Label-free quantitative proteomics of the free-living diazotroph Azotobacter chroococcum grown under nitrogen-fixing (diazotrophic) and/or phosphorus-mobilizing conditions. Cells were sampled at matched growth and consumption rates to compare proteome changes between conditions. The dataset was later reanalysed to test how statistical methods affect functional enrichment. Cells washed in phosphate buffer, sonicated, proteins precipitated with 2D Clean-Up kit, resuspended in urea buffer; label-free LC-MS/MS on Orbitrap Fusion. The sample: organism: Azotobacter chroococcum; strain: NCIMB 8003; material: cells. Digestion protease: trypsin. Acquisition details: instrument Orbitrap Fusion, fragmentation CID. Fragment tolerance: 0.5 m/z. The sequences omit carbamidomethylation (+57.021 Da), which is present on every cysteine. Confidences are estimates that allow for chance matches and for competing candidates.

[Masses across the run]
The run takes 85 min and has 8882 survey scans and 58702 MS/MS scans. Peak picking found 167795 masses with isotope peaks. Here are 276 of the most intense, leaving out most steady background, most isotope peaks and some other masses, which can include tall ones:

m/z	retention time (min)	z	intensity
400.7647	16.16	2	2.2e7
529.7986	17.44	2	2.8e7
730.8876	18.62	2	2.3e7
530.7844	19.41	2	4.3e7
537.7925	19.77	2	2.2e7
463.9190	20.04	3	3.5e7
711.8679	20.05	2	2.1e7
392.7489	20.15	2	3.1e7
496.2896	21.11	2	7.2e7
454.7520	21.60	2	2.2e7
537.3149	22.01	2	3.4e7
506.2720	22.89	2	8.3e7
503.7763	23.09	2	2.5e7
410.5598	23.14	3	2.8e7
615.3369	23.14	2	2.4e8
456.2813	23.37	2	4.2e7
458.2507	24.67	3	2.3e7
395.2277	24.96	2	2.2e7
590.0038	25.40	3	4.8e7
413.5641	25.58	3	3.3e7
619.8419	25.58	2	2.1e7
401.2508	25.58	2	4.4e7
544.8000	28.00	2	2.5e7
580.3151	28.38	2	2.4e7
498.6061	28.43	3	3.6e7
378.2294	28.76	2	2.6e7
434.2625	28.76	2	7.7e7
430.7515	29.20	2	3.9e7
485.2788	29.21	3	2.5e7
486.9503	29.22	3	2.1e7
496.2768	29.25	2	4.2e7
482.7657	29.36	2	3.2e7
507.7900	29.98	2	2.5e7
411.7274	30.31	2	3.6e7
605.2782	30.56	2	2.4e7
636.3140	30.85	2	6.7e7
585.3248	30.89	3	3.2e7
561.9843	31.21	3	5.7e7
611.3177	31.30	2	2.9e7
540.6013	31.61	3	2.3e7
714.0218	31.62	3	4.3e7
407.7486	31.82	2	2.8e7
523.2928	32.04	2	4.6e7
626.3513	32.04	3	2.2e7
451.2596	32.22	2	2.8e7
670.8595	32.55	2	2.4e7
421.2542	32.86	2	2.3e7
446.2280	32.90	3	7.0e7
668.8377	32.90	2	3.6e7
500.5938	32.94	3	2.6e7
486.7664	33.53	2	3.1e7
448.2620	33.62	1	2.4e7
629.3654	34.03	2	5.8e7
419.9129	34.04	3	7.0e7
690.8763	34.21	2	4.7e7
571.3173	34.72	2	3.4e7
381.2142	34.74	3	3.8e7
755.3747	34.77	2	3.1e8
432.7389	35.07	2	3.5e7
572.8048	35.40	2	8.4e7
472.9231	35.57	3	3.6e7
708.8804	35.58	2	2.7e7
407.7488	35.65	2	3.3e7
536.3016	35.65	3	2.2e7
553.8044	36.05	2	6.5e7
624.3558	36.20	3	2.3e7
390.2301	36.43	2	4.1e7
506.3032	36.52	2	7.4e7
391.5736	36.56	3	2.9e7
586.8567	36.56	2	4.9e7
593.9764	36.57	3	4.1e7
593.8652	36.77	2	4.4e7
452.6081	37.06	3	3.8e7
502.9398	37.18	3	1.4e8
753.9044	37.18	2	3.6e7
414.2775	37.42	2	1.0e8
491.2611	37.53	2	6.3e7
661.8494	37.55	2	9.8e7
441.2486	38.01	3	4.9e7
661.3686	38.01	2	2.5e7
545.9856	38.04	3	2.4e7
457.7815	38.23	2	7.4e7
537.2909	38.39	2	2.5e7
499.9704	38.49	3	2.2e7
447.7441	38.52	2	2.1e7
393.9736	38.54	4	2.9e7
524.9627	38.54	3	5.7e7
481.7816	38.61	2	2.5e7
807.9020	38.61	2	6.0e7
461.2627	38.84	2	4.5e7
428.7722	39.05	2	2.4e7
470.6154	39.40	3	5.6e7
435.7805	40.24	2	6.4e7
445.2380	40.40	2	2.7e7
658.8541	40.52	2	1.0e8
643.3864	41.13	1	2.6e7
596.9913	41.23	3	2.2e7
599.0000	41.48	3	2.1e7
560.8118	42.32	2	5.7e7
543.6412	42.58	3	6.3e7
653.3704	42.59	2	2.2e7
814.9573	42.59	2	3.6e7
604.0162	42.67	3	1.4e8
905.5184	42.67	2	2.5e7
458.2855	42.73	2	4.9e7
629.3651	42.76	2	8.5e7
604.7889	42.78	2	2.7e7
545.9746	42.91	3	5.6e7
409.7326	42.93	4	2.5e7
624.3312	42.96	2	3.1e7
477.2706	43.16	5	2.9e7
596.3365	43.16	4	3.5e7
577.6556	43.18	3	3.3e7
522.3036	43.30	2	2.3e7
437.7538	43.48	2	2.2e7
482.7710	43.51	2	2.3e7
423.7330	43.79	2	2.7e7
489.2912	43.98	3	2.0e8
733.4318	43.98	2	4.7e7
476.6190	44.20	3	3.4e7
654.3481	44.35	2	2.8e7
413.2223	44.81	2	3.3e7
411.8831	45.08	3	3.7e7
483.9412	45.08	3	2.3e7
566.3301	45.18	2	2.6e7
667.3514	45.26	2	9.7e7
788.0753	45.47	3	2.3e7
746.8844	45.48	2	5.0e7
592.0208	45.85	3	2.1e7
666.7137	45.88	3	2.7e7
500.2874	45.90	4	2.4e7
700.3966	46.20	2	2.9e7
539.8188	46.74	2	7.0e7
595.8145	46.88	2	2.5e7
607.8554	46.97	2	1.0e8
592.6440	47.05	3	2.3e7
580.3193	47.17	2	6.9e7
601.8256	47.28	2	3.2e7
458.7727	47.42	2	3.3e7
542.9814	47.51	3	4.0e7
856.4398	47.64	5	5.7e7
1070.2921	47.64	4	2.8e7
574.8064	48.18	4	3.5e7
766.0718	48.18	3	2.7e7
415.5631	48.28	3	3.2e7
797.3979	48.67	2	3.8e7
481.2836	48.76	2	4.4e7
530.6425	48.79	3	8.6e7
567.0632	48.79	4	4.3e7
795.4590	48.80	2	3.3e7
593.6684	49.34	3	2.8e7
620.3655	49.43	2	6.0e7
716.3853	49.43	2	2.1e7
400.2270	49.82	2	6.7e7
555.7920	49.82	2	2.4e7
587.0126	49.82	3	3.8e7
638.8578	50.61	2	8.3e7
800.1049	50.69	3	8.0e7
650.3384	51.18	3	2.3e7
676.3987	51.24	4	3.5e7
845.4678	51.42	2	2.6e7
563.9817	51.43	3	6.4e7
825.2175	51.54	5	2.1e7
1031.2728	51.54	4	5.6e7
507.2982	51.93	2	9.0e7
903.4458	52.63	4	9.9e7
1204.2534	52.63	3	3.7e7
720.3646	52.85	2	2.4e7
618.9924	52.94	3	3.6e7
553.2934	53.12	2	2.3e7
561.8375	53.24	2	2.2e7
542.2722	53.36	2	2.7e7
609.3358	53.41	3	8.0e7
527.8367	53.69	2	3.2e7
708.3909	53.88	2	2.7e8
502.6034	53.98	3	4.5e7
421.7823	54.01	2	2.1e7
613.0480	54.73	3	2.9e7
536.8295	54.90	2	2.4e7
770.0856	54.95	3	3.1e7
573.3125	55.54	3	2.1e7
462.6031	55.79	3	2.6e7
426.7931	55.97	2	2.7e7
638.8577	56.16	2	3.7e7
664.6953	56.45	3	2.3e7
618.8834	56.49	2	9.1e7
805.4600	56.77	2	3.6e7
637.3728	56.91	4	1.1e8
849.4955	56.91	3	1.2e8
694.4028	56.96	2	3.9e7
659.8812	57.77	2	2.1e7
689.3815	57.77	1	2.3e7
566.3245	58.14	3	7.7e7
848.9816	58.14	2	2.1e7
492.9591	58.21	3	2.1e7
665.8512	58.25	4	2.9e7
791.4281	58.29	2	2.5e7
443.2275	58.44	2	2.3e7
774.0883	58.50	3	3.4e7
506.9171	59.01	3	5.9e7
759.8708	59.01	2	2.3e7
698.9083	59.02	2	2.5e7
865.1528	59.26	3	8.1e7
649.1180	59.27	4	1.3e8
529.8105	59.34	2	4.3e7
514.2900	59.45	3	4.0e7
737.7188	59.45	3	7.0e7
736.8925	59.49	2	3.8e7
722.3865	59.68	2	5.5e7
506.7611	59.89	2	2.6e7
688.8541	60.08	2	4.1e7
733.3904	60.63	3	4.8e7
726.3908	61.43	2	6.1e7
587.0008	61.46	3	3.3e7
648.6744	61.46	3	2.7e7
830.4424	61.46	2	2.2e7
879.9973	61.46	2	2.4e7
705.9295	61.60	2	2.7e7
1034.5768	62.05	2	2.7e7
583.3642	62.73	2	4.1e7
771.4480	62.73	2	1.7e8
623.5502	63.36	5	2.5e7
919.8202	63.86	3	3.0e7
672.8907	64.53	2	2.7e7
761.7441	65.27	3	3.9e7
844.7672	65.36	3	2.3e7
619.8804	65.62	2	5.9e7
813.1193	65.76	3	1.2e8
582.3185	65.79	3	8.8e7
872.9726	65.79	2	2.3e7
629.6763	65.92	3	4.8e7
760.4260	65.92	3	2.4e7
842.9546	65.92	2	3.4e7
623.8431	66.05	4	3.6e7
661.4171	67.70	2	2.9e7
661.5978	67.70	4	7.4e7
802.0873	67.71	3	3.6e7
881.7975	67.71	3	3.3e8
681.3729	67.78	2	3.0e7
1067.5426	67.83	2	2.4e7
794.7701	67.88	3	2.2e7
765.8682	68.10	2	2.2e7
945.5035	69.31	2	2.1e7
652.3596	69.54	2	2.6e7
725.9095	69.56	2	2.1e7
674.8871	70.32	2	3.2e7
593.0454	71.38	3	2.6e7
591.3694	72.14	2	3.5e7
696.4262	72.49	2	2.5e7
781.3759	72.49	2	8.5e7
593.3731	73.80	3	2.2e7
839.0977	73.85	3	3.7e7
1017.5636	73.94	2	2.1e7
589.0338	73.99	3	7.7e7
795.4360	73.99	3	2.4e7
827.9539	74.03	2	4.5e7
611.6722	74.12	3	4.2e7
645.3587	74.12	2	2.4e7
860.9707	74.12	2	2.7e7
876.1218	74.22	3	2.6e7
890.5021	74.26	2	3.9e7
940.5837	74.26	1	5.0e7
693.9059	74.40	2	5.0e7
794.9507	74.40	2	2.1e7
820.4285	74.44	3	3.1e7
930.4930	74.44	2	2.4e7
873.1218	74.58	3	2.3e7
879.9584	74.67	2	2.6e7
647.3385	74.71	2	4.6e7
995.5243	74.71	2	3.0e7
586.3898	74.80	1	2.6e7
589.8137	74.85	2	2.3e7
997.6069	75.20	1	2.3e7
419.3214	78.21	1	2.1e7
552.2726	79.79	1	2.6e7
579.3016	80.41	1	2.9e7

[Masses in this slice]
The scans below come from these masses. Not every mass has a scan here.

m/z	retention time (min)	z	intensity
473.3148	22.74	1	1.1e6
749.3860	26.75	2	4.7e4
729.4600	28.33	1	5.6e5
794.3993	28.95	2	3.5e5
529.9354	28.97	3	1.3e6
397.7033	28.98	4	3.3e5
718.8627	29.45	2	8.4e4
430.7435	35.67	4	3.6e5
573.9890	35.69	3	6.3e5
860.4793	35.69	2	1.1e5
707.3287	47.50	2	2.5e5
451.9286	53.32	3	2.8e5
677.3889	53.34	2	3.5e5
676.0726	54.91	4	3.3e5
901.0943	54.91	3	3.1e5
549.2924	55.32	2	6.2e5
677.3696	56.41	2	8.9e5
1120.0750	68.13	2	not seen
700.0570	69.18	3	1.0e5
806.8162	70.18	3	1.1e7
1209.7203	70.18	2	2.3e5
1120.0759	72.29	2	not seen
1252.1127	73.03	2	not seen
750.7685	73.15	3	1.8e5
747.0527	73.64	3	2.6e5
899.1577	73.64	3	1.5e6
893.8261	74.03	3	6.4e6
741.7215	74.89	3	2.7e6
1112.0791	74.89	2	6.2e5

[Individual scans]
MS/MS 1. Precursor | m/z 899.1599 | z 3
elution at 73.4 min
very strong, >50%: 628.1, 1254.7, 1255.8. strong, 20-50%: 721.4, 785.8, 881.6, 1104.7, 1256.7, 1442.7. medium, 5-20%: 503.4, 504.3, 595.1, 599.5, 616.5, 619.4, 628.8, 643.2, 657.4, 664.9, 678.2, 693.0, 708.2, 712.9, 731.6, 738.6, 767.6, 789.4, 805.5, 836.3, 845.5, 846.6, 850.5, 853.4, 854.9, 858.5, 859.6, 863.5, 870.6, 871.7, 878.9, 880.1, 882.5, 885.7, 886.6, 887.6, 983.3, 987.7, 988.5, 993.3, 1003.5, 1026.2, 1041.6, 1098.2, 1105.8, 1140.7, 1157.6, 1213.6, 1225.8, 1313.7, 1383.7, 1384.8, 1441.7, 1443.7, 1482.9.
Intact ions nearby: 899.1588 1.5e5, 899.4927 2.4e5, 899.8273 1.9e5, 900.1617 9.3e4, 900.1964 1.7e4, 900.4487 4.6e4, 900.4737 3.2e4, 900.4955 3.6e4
Candidate peptides:
#1 IDM[Oxidation]INQGKSPIVEPGLEELLAEGVK: 0.90
What each peak is:
* 616.5 = y6
* 628.1 = y12(2+)
* 721.4 = b13(2+)
* 789.4 = b15-H2O(2+) or y15-H2O(2+)
* 854.9 = b16(2+)
* 858.5 = y8
* 859.6 = y8 iso1
* 983.3 = y19(2+)
* 987.7 = y9
* 988.5 = y9 iso1
* 1003.5 = b9
* 1157.6 = y11
* 1213.6 = b11
* 1254.7 = y12
* 1255.8 = y12 iso1
* 1383.7 = y13
* 1384.8 = y13 iso1
* 1441.7 = b13
* 1482.9 = y14

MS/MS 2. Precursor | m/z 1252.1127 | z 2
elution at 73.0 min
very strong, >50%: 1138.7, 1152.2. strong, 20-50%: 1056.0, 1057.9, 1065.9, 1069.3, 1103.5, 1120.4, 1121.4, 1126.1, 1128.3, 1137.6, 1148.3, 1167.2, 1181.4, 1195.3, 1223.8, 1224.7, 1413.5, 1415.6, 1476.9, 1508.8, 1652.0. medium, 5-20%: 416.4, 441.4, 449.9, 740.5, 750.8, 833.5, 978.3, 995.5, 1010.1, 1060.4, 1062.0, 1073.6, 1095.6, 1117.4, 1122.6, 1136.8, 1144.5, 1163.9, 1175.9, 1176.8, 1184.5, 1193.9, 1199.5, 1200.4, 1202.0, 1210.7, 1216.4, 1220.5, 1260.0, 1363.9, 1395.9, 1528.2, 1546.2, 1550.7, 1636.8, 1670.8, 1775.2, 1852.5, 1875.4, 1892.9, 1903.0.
Candidate peptides: no reliable match

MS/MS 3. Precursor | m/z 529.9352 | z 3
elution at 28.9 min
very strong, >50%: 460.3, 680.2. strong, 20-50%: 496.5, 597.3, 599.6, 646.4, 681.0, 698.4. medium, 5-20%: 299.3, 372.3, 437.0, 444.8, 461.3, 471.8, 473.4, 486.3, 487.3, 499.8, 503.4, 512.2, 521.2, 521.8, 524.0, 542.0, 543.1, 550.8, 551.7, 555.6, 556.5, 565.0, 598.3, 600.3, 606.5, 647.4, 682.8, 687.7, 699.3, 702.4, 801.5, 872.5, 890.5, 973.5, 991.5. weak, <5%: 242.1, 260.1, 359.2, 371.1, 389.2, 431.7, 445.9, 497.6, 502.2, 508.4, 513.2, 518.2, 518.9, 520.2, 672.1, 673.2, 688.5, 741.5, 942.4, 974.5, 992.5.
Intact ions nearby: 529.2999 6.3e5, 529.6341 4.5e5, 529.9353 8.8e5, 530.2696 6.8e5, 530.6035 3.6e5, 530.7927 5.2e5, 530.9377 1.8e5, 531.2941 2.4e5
Candidate peptides:
#1 SRELCPFTHPSTR: 0.99
What each peak is:
* 299.3 = y5(2+)
* 372.3 = b6(2+)
* 460.3 = y4
* 461.3 = y4 iso1
* 471.8 = y8(2+)
* 486.3 = b4
* 496.5 = b8(2+)
* 524.0 = precursor-H2O(3+)
* 565.0 = b9(2+)
* 597.3 = y5
* 598.3 = y5 iso1
* 646.4 = b5
* 647.4 = b5 iso1
* 698.4 = y6
* 699.3 = y6 iso1
* 890.5 = b7
* 942.4 = y8
* 973.5 = b8-H2O
* 991.5 = b8
* 992.5 = b8 iso1

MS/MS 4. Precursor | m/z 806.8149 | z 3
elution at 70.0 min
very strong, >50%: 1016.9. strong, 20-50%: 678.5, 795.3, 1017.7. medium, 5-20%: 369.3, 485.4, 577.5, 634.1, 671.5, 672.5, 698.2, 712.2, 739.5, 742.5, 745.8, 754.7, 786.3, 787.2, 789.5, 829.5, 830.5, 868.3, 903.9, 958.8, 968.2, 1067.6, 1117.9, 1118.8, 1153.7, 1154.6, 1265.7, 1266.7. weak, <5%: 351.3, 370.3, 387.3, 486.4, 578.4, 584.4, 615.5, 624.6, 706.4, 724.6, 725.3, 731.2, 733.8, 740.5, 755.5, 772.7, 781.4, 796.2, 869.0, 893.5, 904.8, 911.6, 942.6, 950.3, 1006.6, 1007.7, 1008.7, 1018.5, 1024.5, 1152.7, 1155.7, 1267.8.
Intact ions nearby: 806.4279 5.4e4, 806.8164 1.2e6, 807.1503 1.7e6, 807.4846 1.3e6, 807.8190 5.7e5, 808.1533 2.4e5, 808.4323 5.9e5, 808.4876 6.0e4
Candidate peptides:
#1 LATTPEANIIKLPNISASVPQLK: 0.99
What each peak is:
* 369.3 = b4-H2O
* 387.3 = b4
* 485.4 = y4
* 486.4 = y4 iso1
* 577.5 = y11(2+)
* 584.4 = y5
* 671.5 = y6
* 678.5 = y19(3+)
* 698.2 = y13(2+)
* 712.2 = y20(3+)
* 742.5 = y7
* 754.7 = y14(2+)
* 781.4 = b8-NH3
* 795.3 = b15(2+)
* 829.5 = y8
* 830.5 = y8 iso1
* 868.3 = y16(2+)
* 893.5 = b9-H2O
* 911.6 = b9
* 942.6 = y9
* 1006.6 = b10-H2O
* 1016.9 = y19(2+)
* 1024.5 = b10
* 1067.6 = y20(2+)
* 1117.9 = y21(2+)
* 1152.7 = b11
* 1153.7 = y11
* 1154.6 = y11 iso1

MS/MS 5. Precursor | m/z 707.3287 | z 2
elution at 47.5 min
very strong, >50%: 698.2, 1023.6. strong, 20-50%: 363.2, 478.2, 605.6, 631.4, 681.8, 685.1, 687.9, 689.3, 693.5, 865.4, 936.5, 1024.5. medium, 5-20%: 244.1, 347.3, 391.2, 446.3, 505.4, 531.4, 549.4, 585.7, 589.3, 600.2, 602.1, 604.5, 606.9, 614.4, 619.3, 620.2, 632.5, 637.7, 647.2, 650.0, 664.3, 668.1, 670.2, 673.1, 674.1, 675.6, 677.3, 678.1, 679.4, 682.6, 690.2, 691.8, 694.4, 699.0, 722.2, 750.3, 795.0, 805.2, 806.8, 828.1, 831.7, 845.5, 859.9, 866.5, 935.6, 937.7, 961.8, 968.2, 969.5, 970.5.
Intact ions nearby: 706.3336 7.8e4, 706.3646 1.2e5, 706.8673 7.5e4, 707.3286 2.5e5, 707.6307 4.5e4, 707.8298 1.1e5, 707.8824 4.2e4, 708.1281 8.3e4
Candidate peptides:
#1 DAGFSADMNSATVK: 0.99
What each peak is:
* 244.1 = b3
* 347.3 = y3
* 363.2 = a4
* 391.2 = b4
* 478.2 = b5
* 505.4 = y5
* 531.4 = b6-H2O
* 549.4 = b6
* 602.1 = y6-NH3
* 614.4 = y12(2+)
* 619.3 = y6
* 650.0 = y13(2+)
* 664.3 = b7
* 698.2 = precursor-H2O(2+)
* 750.3 = y7
* 865.4 = y8
* 866.5 = y8 iso1
* 936.5 = y9
* 937.7 = y9 iso1
* 1023.6 = y10
* 1024.5 = y10 iso1

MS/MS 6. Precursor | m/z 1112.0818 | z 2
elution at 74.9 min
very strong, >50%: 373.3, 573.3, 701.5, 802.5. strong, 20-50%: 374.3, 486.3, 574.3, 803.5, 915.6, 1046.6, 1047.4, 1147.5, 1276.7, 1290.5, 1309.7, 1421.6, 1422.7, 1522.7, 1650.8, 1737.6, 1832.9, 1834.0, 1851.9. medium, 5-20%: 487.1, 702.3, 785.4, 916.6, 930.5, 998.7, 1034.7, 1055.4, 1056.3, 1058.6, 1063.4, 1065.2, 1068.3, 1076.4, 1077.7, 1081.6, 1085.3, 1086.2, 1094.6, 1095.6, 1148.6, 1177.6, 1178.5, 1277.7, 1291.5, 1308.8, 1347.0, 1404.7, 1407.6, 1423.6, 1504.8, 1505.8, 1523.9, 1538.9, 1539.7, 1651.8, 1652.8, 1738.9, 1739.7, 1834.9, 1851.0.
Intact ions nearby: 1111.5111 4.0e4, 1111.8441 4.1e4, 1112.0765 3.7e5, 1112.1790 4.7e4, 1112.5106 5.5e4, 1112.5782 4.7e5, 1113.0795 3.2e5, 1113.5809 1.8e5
Candidate peptides:
#1 AVITATQMMETMITQSLPTR: 0.99
What each peak is:
* 373.3 = y3
* 374.3 = y3 iso1
* 486.3 = y4
* 573.3 = y5
* 574.3 = y5 iso1
* 701.5 = y6
* 702.3 = y6 iso1
* 785.4 = y7-NH3
* 802.5 = y7
* 803.5 = y7 iso1
* 915.6 = y8
* 916.6 = y8 iso1
* 930.5 = b9-NH3
* 1046.6 = y9
* 1058.6 = b10-H2O
* 1076.4 = b10
* 1147.5 = y10
* 1148.6 = y10 iso1
* 1177.6 = b11
* 1178.5 = b11 iso1
* 1276.7 = y11
* 1277.7 = y11 iso1
* 1290.5 = b12-H2O
* 1291.5 = b12-H2O iso1
* 1308.8 = b12
* 1404.7 = b13-NH3
* 1407.6 = y12
* 1421.6 = b13
* 1422.7 = b13 iso1
* 1504.8 = b14-H2O
* 1505.8 = b14-H2O iso1
* 1522.7 = b14
* 1523.9 = b14 iso1
* 1538.9 = y13
* 1650.8 = b15
* 1651.8 = b15 iso1
* 1737.6 = b16
* 1832.9 = b17-H2O
* 1834.0 = b17-NH3
* 1834.9 = b17-NH3 iso1
* 1851.0 = b17

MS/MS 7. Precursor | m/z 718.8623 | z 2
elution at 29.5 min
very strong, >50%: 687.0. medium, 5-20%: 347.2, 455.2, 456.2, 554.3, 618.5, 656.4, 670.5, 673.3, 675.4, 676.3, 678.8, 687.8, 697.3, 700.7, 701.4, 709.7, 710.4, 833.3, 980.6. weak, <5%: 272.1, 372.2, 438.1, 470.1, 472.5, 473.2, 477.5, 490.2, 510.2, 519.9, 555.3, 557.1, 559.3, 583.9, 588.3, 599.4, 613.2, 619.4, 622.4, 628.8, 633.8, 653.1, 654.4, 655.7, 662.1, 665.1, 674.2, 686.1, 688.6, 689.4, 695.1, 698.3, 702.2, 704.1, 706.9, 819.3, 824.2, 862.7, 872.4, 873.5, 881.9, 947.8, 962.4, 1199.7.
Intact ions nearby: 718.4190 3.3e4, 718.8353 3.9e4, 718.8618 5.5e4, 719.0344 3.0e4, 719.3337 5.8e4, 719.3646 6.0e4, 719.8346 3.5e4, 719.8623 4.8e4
Candidate peptides: not identified

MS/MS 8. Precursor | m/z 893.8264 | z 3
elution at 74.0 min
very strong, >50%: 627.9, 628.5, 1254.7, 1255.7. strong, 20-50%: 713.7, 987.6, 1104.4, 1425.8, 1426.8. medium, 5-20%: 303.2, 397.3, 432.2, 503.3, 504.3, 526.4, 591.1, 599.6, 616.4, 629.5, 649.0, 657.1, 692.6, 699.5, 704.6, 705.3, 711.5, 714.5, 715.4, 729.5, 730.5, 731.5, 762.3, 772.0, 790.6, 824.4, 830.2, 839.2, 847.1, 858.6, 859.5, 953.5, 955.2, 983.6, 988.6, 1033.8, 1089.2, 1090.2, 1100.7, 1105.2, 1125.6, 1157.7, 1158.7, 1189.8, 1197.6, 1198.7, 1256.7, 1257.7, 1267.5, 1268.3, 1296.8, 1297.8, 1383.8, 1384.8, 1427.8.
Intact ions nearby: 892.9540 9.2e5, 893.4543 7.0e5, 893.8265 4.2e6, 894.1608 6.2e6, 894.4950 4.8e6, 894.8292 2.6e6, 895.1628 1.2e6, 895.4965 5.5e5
Against scan 1, the neutral mass is about 16.00 Da lighter. Shared peaks include that scan's y6, y8, y11, y12, y12(2+) and y13. Moved by the same mass, divided by the ion's charge: that scan's b11 to 1197.6, b13 to 1425.8, b13(2+) to 713.7.
Candidate peptides:
#1 IDMINQGKSPIVEPGLEELLAEGVK: 0.99
What each peak is:
* 303.2 = y3
* 432.2 = y4
* 503.3 = y5
* 504.3 = y5 iso1
* 616.4 = y6
* 627.9 = y12(2+)
* 649.0 = b12(2+)
* 692.6 = y13(2+)
* 704.6 = b13-H2O(2+)
* 711.5 = y7-H2O
* 713.7 = b13(2+)
* 715.4 = b6
* 729.5 = y7
* 730.5 = y7 iso1
* 790.6 = b15(2+)
* 847.1 = y16(2+) or b16(2+)
* 858.6 = y8
* 859.5 = y8 iso1
* 987.6 = y9 or b9
* 1089.2 = b20(2+)
* 1100.7 = y10
* 1104.4 = y21(2+)
* 1157.7 = y11
* 1158.7 = y11 iso1
* 1197.6 = b11
* 1198.7 = b11 iso1
* 1254.7 = y12
* 1255.7 = y12 iso1
* 1267.5 = b24(2+)
* 1296.8 = b12
* 1297.8 = b12 iso1
* 1383.8 = y13
* 1384.8 = y13 iso1
* 1425.8 = b13
* 1426.8 = b13 iso1

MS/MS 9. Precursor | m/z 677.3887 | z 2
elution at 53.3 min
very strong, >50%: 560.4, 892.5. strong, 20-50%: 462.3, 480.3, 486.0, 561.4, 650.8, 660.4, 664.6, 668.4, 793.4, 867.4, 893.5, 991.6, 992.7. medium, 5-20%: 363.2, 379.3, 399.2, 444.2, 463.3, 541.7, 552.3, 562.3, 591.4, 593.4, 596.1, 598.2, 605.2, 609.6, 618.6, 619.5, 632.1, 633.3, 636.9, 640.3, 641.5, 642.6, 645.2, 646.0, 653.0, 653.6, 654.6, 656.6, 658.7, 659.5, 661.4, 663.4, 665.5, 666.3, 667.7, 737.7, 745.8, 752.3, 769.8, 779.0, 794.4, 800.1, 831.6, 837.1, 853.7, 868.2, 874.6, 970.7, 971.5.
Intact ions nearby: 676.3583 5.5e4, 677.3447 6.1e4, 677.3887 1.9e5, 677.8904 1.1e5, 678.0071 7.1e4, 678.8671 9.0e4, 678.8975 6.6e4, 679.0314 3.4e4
Candidate peptides:
#1 AYKVVEAITGFR: 0.99
What each peak is:
* 363.2 = b3
* 379.3 = y3
* 444.2 = b4-H2O
* 462.3 = b4
* 480.3 = y4
* 560.4 = y10(2+)
* 561.4 = b5
* 562.3 = b5 iso1
* 593.4 = y5
* 664.6 = y6
* 665.5 = y6 iso1
* 668.4 = precursor-H2O(2+)
* 793.4 = y7
* 794.4 = y7 iso1
* 874.6 = b8
* 892.5 = y8
* 893.5 = y8 iso1
* 991.6 = y9
* 992.7 = y9 iso1

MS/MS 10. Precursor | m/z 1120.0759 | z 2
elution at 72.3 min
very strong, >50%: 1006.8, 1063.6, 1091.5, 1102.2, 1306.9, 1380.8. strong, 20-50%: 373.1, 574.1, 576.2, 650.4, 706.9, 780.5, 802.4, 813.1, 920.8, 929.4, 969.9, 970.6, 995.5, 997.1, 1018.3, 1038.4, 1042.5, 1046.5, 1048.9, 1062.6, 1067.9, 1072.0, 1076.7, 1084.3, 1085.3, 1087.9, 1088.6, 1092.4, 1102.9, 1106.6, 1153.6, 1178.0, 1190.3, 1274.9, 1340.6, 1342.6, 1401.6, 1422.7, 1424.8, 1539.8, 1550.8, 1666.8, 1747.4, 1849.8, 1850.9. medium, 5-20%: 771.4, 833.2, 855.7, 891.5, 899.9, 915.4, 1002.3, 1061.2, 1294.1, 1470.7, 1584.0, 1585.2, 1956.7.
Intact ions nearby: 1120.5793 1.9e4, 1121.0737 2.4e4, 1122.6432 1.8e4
Compared with scan 6, the neutral mass is about 15.99 Da heavier. Shared peaks include scan 6's b10, y3, y7 and y8. Shifted by that mass: that scan's b15 to 1666.8, y9 to 1062.6.
Candidate peptides:
#1 AVITATQMMETM[Oxidation]ITQSLPTR: 0.65
#2 AVITATQM[Oxidation]METMITQSLPTR: 0.15
#3 AVITATQMM[Oxidation]ETMITQSLPTR: 0.10
What each peak is (best match):
* 373.1 = y3
* 802.4 = y7
* 915.4 = y8
* 929.4 = b9-H2O
* 1062.6 = y9
* 1076.7 = b10
* 1666.8 = b15

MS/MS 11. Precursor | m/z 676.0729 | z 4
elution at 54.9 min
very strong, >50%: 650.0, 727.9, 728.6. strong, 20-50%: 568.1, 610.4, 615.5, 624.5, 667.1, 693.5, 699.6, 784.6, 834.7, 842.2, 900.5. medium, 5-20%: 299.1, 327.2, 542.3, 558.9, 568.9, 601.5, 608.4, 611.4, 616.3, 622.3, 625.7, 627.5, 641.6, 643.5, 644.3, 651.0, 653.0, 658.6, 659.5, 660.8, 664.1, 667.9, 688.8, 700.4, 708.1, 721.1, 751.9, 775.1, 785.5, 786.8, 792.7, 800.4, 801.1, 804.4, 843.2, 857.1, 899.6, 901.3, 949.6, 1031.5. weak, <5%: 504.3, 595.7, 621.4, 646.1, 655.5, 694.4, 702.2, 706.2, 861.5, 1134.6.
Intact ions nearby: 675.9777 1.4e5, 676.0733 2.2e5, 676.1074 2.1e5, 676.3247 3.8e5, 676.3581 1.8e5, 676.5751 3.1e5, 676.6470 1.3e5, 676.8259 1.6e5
Candidate peptides:
#1 YYKDYAGGTDLGVYGAHDNVYFGR: 0.99
What each peak is:
* 299.1 = a2
* 327.2 = b2
* 504.3 = y8(2+)
* 542.3 = y4
* 568.1 = b10(2+) or y10(2+)
* 624.5 = b11(2+) or y5-NH3
* 650.0 = y11(2+) or b18(3+)
* 653.0 = b12(2+)
* 693.5 = b13-H2O(2+)
* 699.6 = y12(2+)
* 727.9 = y13(2+)
* 784.6 = y14(2+)
* 792.7 = y22(3+)
* 804.4 = b6
* 842.2 = y15(2+)
* 861.5 = b7
* 900.5 = b8-H2O
* 949.6 = y18(2+)
* 1134.6 = b10

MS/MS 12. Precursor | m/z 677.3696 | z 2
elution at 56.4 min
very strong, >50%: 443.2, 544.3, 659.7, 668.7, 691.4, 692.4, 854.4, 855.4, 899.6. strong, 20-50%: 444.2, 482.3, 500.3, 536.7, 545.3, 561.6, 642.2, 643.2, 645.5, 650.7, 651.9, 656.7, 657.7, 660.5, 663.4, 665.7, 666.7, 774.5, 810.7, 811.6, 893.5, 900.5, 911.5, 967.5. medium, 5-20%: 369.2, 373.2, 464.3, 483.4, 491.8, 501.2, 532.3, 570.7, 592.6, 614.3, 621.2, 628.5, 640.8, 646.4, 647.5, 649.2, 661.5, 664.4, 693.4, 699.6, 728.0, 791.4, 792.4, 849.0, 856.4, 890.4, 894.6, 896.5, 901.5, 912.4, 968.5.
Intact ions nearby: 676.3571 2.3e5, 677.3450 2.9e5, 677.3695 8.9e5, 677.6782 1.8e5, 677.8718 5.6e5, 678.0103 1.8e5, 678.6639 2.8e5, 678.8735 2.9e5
Candidate peptides:
#1 LTTALYFTPNGR: 0.99
What each peak is:
* 369.2 = b4-H2O
* 443.2 = y4
* 444.2 = y4 iso1
* 482.3 = b5-H2O
* 500.3 = b5
* 544.3 = y5
* 645.5 = b6-H2O
* 663.4 = b6
* 664.4 = b6 iso1
* 668.7 = precursor-H2O(2+)
* 691.4 = y6
* 692.4 = y6 iso1
* 792.4 = b7-H2O
* 854.4 = y7
* 855.4 = y7 iso1
* 893.5 = b8-H2O
* 894.6 = b8-H2O iso1
* 911.5 = b8
* 912.4 = b8 iso1
* 967.5 = y8
* 968.5 = y8 iso1

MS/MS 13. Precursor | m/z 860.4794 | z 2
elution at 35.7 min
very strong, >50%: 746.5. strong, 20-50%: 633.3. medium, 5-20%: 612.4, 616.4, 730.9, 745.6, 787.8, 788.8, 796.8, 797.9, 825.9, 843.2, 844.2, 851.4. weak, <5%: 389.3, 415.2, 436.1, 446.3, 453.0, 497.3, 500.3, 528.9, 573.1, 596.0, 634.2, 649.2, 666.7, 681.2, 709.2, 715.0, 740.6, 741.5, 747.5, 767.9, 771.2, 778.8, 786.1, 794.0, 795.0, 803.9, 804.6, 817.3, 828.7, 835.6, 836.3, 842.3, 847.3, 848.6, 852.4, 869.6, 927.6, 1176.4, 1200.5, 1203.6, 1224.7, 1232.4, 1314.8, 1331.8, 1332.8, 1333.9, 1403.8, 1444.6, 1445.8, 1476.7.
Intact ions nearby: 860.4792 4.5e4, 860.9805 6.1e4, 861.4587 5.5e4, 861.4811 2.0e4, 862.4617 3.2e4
Candidate peptides:
#1 IINRDKEGLYEIEK: 0.99
What each peak is:
* 389.3 = y3
* 497.3 = b4
* 500.3 = y4-H2O
* 740.6 = b6
* 741.5 = b6 iso1
* 787.8 = b13(2+)
* 869.6 = b7
* 1314.8 = b11-NH3
* 1331.8 = b11
* 1332.8 = b11 iso1

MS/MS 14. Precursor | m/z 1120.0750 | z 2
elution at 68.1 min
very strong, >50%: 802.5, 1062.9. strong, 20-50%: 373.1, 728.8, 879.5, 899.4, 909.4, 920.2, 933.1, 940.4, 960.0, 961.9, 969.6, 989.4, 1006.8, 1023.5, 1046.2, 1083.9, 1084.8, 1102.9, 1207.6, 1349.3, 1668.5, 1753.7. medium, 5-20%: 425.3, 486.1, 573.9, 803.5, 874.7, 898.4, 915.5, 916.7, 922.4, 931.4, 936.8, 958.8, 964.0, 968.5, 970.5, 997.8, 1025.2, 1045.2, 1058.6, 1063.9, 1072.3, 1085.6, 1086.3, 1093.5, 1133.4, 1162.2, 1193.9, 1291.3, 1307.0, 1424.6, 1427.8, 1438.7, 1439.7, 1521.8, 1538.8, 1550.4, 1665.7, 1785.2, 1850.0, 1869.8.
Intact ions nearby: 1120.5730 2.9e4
Candidate peptides:
#1 AVITATQMM[Oxidation]ETMITQSLPTR: 0.40
#2 AVITATQM[Oxidation]METMITQSLPTR: 0.25
#3 AVITATQMMETM[Oxidation]ITQSLPTR: 0.20
What each peak is (best match):
* 373.1 = y3
* 486.1 = y4
* 802.5 = y7
* 803.5 = y7 iso1
* 898.4 = y8-NH3
* 915.5 = y8
* 916.7 = y8 iso1
* 969.6 = y17-H2O(2+)
* 1084.8 = y19(2+)
* 1538.8 = b14
* 1665.7 = y14-NH3
* 1753.7 = b16

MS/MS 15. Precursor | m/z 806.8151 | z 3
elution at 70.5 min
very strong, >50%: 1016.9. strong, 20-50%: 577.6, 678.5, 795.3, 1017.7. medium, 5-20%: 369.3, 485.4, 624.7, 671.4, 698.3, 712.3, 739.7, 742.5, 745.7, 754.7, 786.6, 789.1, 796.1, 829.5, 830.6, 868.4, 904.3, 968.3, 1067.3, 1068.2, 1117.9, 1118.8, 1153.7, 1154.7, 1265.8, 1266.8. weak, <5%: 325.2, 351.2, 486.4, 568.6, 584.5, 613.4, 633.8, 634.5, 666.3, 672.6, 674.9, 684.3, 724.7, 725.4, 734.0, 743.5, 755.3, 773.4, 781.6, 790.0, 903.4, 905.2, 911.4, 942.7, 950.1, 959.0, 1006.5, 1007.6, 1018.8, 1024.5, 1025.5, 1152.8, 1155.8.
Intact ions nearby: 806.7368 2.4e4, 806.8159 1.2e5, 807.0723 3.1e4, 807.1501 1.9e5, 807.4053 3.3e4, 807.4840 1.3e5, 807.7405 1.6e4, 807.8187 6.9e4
Same precursor as scan 4. The peaks in common include scan 4's y11(2+), y13(2+), y14(2+), y16(2+), y19(2+), y19(3+), y20(2+) and y21(2+).
Candidate peptides:
#1 LATTPEANIIKLPNISASVPQLK: 0.99
What each peak is:
* 369.3 = b4-H2O
* 485.4 = y4
* 486.4 = y4 iso1
* 577.6 = y11(2+)
* 613.4 = b6
* 666.3 = b7-H2O
* 671.4 = y6
* 672.6 = y6 iso1
* 678.5 = y19(3+)
* 684.3 = b7
* 698.3 = y13(2+)
* 725.4 = y7-NH3
* 742.5 = y7
* 743.5 = y7 iso1
* 754.7 = y14(2+)
* 786.6 = b15-H2O(2+)
* 795.3 = b15(2+)
* 829.5 = y8
* 830.6 = y8 iso1
* 868.4 = y16(2+)
* 911.4 = b9
* 942.7 = y9
* 1006.5 = b10-H2O
* 1016.9 = y19(2+)
* 1024.5 = b10
* 1025.5 = b10 iso1
* 1067.3 = y20(2+)
* 1117.9 = y21(2+)
* 1152.8 = b11
* 1153.7 = y11
* 1154.7 = y11 iso1
* 1265.8 = b12

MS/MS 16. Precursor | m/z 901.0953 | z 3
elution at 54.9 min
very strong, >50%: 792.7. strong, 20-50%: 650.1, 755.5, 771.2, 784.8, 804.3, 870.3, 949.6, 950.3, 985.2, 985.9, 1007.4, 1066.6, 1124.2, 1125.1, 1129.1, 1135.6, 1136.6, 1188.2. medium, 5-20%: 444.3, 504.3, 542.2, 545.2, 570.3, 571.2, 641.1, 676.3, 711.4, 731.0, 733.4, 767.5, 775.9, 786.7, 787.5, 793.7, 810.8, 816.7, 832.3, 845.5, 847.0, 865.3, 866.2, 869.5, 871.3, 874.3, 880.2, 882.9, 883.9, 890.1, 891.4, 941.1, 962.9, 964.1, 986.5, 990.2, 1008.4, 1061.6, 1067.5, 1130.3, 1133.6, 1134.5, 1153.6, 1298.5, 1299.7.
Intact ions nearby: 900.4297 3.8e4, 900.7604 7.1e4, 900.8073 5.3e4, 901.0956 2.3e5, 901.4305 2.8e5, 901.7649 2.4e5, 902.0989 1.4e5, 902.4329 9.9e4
The same neutral mass as scan 11, in a different charge state and at about the same time. Shared peaks include scan 11's b6, b10, y4, y14(2+), y18(2+) and y22(3+).
Candidate peptides:
#1 YYKDYAGGTDLGVYGAHDNVYFGR: 0.99
What each peak is:
* 542.2 = y4
* 570.3 = b4
* 650.1 = y11(2+) or b18(3+)
* 733.4 = b5
* 755.5 = y6
* 784.8 = y14(2+)
* 792.7 = y22(3+)
* 804.3 = b6
* 847.0 = y23(3+)
* 870.3 = y7
* 871.3 = y7 iso1
* 949.6 = y18(2+)
* 985.2 = y19(2+)
* 1007.4 = y8
* 1008.4 = y8 iso1
* 1066.6 = y20(2+)
* 1124.2 = y21(2+)
* 1134.5 = b10
* 1135.6 = y10
* 1136.6 = y10 iso1
* 1188.2 = y22(2+)
* 1298.5 = y11

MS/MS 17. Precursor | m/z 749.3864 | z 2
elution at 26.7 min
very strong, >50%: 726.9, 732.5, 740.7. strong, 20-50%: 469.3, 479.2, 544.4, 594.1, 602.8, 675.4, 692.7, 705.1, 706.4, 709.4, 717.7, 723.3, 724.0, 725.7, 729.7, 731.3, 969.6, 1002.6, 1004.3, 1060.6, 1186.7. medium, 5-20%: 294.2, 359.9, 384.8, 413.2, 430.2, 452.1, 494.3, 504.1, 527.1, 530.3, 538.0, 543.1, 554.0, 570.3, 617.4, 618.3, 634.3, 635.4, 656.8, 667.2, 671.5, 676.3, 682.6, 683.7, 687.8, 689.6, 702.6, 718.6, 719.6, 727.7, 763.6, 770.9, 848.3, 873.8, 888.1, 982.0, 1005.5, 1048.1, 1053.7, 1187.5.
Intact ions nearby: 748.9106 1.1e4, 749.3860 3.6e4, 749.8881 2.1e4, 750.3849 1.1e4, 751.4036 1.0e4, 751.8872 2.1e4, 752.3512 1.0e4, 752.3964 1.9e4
Candidate peptides: unassigned

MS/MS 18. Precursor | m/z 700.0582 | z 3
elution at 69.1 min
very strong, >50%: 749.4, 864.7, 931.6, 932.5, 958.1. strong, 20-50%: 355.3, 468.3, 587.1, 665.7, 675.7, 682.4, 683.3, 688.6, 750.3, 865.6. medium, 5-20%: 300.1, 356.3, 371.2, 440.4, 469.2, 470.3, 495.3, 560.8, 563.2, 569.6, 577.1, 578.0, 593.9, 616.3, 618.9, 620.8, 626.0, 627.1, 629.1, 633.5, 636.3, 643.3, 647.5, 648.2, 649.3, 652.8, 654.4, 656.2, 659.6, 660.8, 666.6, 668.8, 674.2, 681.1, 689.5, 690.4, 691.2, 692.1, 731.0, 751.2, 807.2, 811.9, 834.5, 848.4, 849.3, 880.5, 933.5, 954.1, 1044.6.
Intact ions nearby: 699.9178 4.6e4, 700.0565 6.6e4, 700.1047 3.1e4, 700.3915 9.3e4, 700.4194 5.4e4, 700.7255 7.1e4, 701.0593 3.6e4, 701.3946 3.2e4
Candidate peptides:
#1 AIDAPGLRPVFLVGDDSLSR: 0.99
What each peak is:
* 300.1 = b3
* 371.2 = b4
* 468.3 = b5
* 469.2 = b5 iso1
* 569.6 = b11(2+)
* 626.0 = b12(2+)
* 652.8 = y12(2+)
* 675.7 = b13(2+)
* 731.0 = y13(2+)
* 749.4 = y7
* 750.3 = y7 iso1
* 848.4 = y8
* 864.7 = y16(2+)

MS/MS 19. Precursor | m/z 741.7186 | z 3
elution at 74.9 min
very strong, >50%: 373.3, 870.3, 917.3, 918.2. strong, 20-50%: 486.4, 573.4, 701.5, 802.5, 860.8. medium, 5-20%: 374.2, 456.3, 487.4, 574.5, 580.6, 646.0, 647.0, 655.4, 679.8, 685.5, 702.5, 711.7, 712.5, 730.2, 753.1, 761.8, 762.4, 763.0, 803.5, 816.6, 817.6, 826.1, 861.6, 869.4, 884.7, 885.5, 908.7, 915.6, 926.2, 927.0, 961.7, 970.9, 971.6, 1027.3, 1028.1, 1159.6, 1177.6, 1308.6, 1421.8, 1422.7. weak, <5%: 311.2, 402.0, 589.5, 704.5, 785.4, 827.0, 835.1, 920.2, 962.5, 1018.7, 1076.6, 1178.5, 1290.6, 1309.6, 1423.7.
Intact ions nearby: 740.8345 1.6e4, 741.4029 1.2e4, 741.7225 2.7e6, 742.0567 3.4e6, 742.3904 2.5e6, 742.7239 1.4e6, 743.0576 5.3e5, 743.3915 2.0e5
Same neutral mass as scan 6, in a different charge state and at about the same time. Recurring here: that scan's b12, b13, y3, y4, y5, y6, y7 and y8.
Candidate peptides:
#1 AVITATQMMETMITQSLPTR: 0.99
What each peak is:
* 373.3 = y3
* 374.2 = y3 iso1
* 456.3 = b5
* 486.4 = y4
* 487.4 = y4 iso1
* 573.4 = y5
* 589.5 = b11(2+)
* 646.0 = b12-H2O(2+)
* 685.5 = b7
* 701.5 = y6
* 702.5 = y6 iso1
* 704.5 = y12(2+)
* 711.7 = b13(2+)
* 753.1 = b14-H2O(2+)
* 785.4 = y7-NH3
* 802.5 = y7
* 803.5 = y7 iso1
* 816.6 = b8
* 826.1 = b15(2+)
* 860.8 = b16-H2O(2+)
* 869.4 = b16(2+)
* 884.7 = y15(2+)
* 915.6 = y8
* 917.3 = b17-H2O(2+)
* 920.2 = y16(2+)
* 926.2 = b17(2+)
* 970.9 = y17(2+)
* 1027.3 = y18(2+)
* 1159.6 = b11-H2O
* 1177.6 = b11
* 1178.5 = b11 iso1
* 1290.6 = b12-H2O
* 1308.6 = b12
* 1309.6 = b12 iso1
* 1421.8 = b13
* 1422.7 = b13 iso1

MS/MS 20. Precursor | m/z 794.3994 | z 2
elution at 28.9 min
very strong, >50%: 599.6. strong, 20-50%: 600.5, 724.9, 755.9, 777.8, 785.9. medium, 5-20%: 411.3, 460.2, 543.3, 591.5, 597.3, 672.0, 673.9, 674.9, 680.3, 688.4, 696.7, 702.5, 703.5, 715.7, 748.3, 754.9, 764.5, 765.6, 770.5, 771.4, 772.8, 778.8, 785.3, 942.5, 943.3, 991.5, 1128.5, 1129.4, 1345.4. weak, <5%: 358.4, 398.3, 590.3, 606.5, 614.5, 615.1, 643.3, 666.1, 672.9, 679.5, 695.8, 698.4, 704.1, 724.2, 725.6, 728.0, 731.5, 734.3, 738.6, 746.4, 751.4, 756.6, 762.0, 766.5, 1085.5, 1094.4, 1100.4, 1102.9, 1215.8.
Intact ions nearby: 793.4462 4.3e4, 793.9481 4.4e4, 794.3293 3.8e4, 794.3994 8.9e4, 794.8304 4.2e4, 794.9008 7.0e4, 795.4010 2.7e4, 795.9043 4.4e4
Same neutral mass as scan 3, at another charge and at about the same time. Recurring here: that scan's b8, y4, y5, y6 and y8.
Candidate peptides:
#1 SRELCPFTHPSTR: 0.99
What each peak is:
* 460.2 = y4
* 597.3 = y5
* 599.6 = y10-H2O(2+)
* 680.3 = y6-H2O
* 698.4 = y6
* 785.3 = precursor-H2O(2+)
* 942.5 = y8
* 991.5 = b8
* 1085.5 = y9-NH3
* 1128.5 = b9
* 1129.4 = b9 iso1

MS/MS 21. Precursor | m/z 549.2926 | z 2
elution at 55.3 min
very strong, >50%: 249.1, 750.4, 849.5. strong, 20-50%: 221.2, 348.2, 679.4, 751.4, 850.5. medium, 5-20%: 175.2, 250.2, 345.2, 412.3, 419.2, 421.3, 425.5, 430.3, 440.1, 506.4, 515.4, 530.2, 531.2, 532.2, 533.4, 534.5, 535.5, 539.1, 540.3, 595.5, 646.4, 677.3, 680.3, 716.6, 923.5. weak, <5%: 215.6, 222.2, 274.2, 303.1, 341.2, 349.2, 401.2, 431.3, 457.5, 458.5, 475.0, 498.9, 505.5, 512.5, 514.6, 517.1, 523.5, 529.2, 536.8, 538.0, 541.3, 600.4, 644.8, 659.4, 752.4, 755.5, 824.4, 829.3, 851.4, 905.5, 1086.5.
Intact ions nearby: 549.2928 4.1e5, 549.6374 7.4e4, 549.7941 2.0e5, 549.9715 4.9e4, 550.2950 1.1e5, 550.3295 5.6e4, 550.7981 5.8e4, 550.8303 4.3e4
Candidate peptides:
#1 TFVAEEFVR: 0.99
What each peak is:
* 175.2 = y1
* 221.2 = a2
* 249.1 = b2
* 274.2 = y2
* 348.2 = b3
* 401.2 = b4-H2O
* 419.2 = b4
* 421.3 = y3
* 425.5 = y7(2+)
* 498.9 = y8(2+)
* 530.2 = b5-H2O
* 532.2 = y4-H2O
* 540.3 = precursor-H2O(2+)
* 677.3 = b6
* 679.4 = y5
* 680.3 = y5 iso1
* 750.4 = y6
* 751.4 = y6 iso1
* 824.4 = b7
* 849.5 = y7
* 850.5 = y7 iso1
* 905.5 = b8-H2O
* 923.5 = b8

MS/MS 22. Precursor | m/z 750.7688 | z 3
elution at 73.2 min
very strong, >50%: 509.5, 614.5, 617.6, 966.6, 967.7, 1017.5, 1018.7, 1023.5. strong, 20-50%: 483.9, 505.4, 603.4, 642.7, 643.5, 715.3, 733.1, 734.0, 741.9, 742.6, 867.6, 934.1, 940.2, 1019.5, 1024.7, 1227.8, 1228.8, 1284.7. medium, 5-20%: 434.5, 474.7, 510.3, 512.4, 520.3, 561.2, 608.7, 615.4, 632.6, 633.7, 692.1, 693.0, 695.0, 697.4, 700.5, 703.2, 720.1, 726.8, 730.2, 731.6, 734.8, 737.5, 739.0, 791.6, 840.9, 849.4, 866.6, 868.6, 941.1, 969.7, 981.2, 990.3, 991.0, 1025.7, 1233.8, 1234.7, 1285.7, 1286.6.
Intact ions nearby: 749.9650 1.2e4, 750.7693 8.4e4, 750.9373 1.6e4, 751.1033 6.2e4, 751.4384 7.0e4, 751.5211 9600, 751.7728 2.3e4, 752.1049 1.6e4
Candidate peptides:
#1 LRGEGLQLVGPLPADTLFTPR: 0.99
What each peak is:
* 434.5 = b8(2+)
* 483.9 = b9(2+)
* 509.5 = y9(2+)
* 512.4 = b10(2+)
* 520.3 = y4
* 614.5 = y11(2+)
* 617.6 = b12(2+)
* 642.7 = y12(2+)
* 849.4 = y7
* 867.6 = b8
* 966.6 = b9
* 981.2 = b19-H2O(2+)
* 990.3 = b19(2+)
* 991.0 = y19(2+)
* 1017.5 = y9
* 1018.7 = y9 iso1
* 1023.5 = b10
* 1024.7 = b10 iso1
* 1233.8 = b12
* 1234.7 = b12 iso1
* 1284.7 = y12
* 1285.7 = y12 iso1

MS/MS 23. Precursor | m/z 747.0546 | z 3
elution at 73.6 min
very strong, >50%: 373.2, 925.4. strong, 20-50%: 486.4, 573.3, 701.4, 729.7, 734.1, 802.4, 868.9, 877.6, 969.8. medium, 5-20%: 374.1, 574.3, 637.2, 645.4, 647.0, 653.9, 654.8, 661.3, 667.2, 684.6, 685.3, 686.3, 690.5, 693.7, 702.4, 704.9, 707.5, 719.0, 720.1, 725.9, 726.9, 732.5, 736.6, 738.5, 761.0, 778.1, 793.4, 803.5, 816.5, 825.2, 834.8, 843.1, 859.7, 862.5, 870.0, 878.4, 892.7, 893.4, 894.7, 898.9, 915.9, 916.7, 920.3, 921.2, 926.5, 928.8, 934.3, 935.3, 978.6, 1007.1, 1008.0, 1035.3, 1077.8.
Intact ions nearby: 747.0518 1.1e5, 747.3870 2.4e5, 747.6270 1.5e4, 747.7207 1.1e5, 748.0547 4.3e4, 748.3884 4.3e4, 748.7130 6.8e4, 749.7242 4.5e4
Relative to scan 6, this peptide measures about 15.99 Da heavier. Shared peaks include that scan's y3, y4, y5, y6 and y7.
Candidate peptides:
#1 AVITATQMM[Oxidation]ETMITQSLPTR: 0.60
#2 AVITATQMMETM[Oxidation]ITQSLPTR: 0.30
#3 AVITATQM[Oxidation]METMITQSLPTR: 0.10
What each peak is (best match):
* 373.2 = y3
* 374.1 = y3 iso1
* 486.4 = y4
* 573.3 = y5
* 685.3 = b7
* 701.4 = y6
* 702.4 = y6 iso1
* 761.0 = b14-H2O(2+)
* 778.1 = y13(2+)
* 802.4 = y7
* 803.5 = y7 iso1
* 816.5 = b8
* 877.6 = b16(2+)
* 892.7 = y15(2+)
* 934.3 = b17(2+)
* 978.6 = y17(2+)
* 1035.3 = y18(2+)

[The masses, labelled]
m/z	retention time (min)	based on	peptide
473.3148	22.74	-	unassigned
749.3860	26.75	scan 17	unassigned
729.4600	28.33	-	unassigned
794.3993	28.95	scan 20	SRELCPFTHPSTR
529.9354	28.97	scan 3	SRELCPFTHPSTR
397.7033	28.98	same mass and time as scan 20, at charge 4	SRELCPFTHPSTR
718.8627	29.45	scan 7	unassigned
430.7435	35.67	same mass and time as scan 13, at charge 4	IINRDKEGLYEIEK
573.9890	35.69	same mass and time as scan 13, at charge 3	IINRDKEGLYEIEK
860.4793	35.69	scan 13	IINRDKEGLYEIEK
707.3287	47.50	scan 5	DAGFSADMNSATVK
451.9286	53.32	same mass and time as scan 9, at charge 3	AYKVVEAITGFR
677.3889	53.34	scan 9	AYKVVEAITGFR
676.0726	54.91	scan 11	YYKDYAGGTDLGVYGAHDNVYFGR
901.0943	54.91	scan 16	YYKDYAGGTDLGVYGAHDNVYFGR
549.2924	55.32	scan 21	TFVAEEFVR
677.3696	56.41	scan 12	LTTALYFTPNGR
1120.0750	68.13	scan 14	AVITATQMM[Oxidation]ETMITQSLPTR (site uncertain)
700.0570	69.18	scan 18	AIDAPGLRPVFLVGDDSLSR
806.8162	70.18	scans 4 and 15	LATTPEANIIKLPNISASVPQLK
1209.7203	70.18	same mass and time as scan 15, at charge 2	LATTPEANIIKLPNISASVPQLK
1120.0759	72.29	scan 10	AVITATQMMETM[Oxidation]ITQSLPTR (site uncertain)
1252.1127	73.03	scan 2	unassigned
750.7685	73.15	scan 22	LRGEGLQLVGPLPADTLFTPR
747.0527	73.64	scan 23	AVITATQMM[Oxidation]ETMITQSLPTR (site uncertain)
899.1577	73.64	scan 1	IDM[Oxidation]INQGKSPIVEPGLEELLAEGVK
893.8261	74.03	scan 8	IDMINQGKSPIVEPGLEELLAEGVK
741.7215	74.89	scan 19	AVITATQMMETMITQSLPTR
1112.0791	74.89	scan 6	AVITATQMMETMITQSLPTR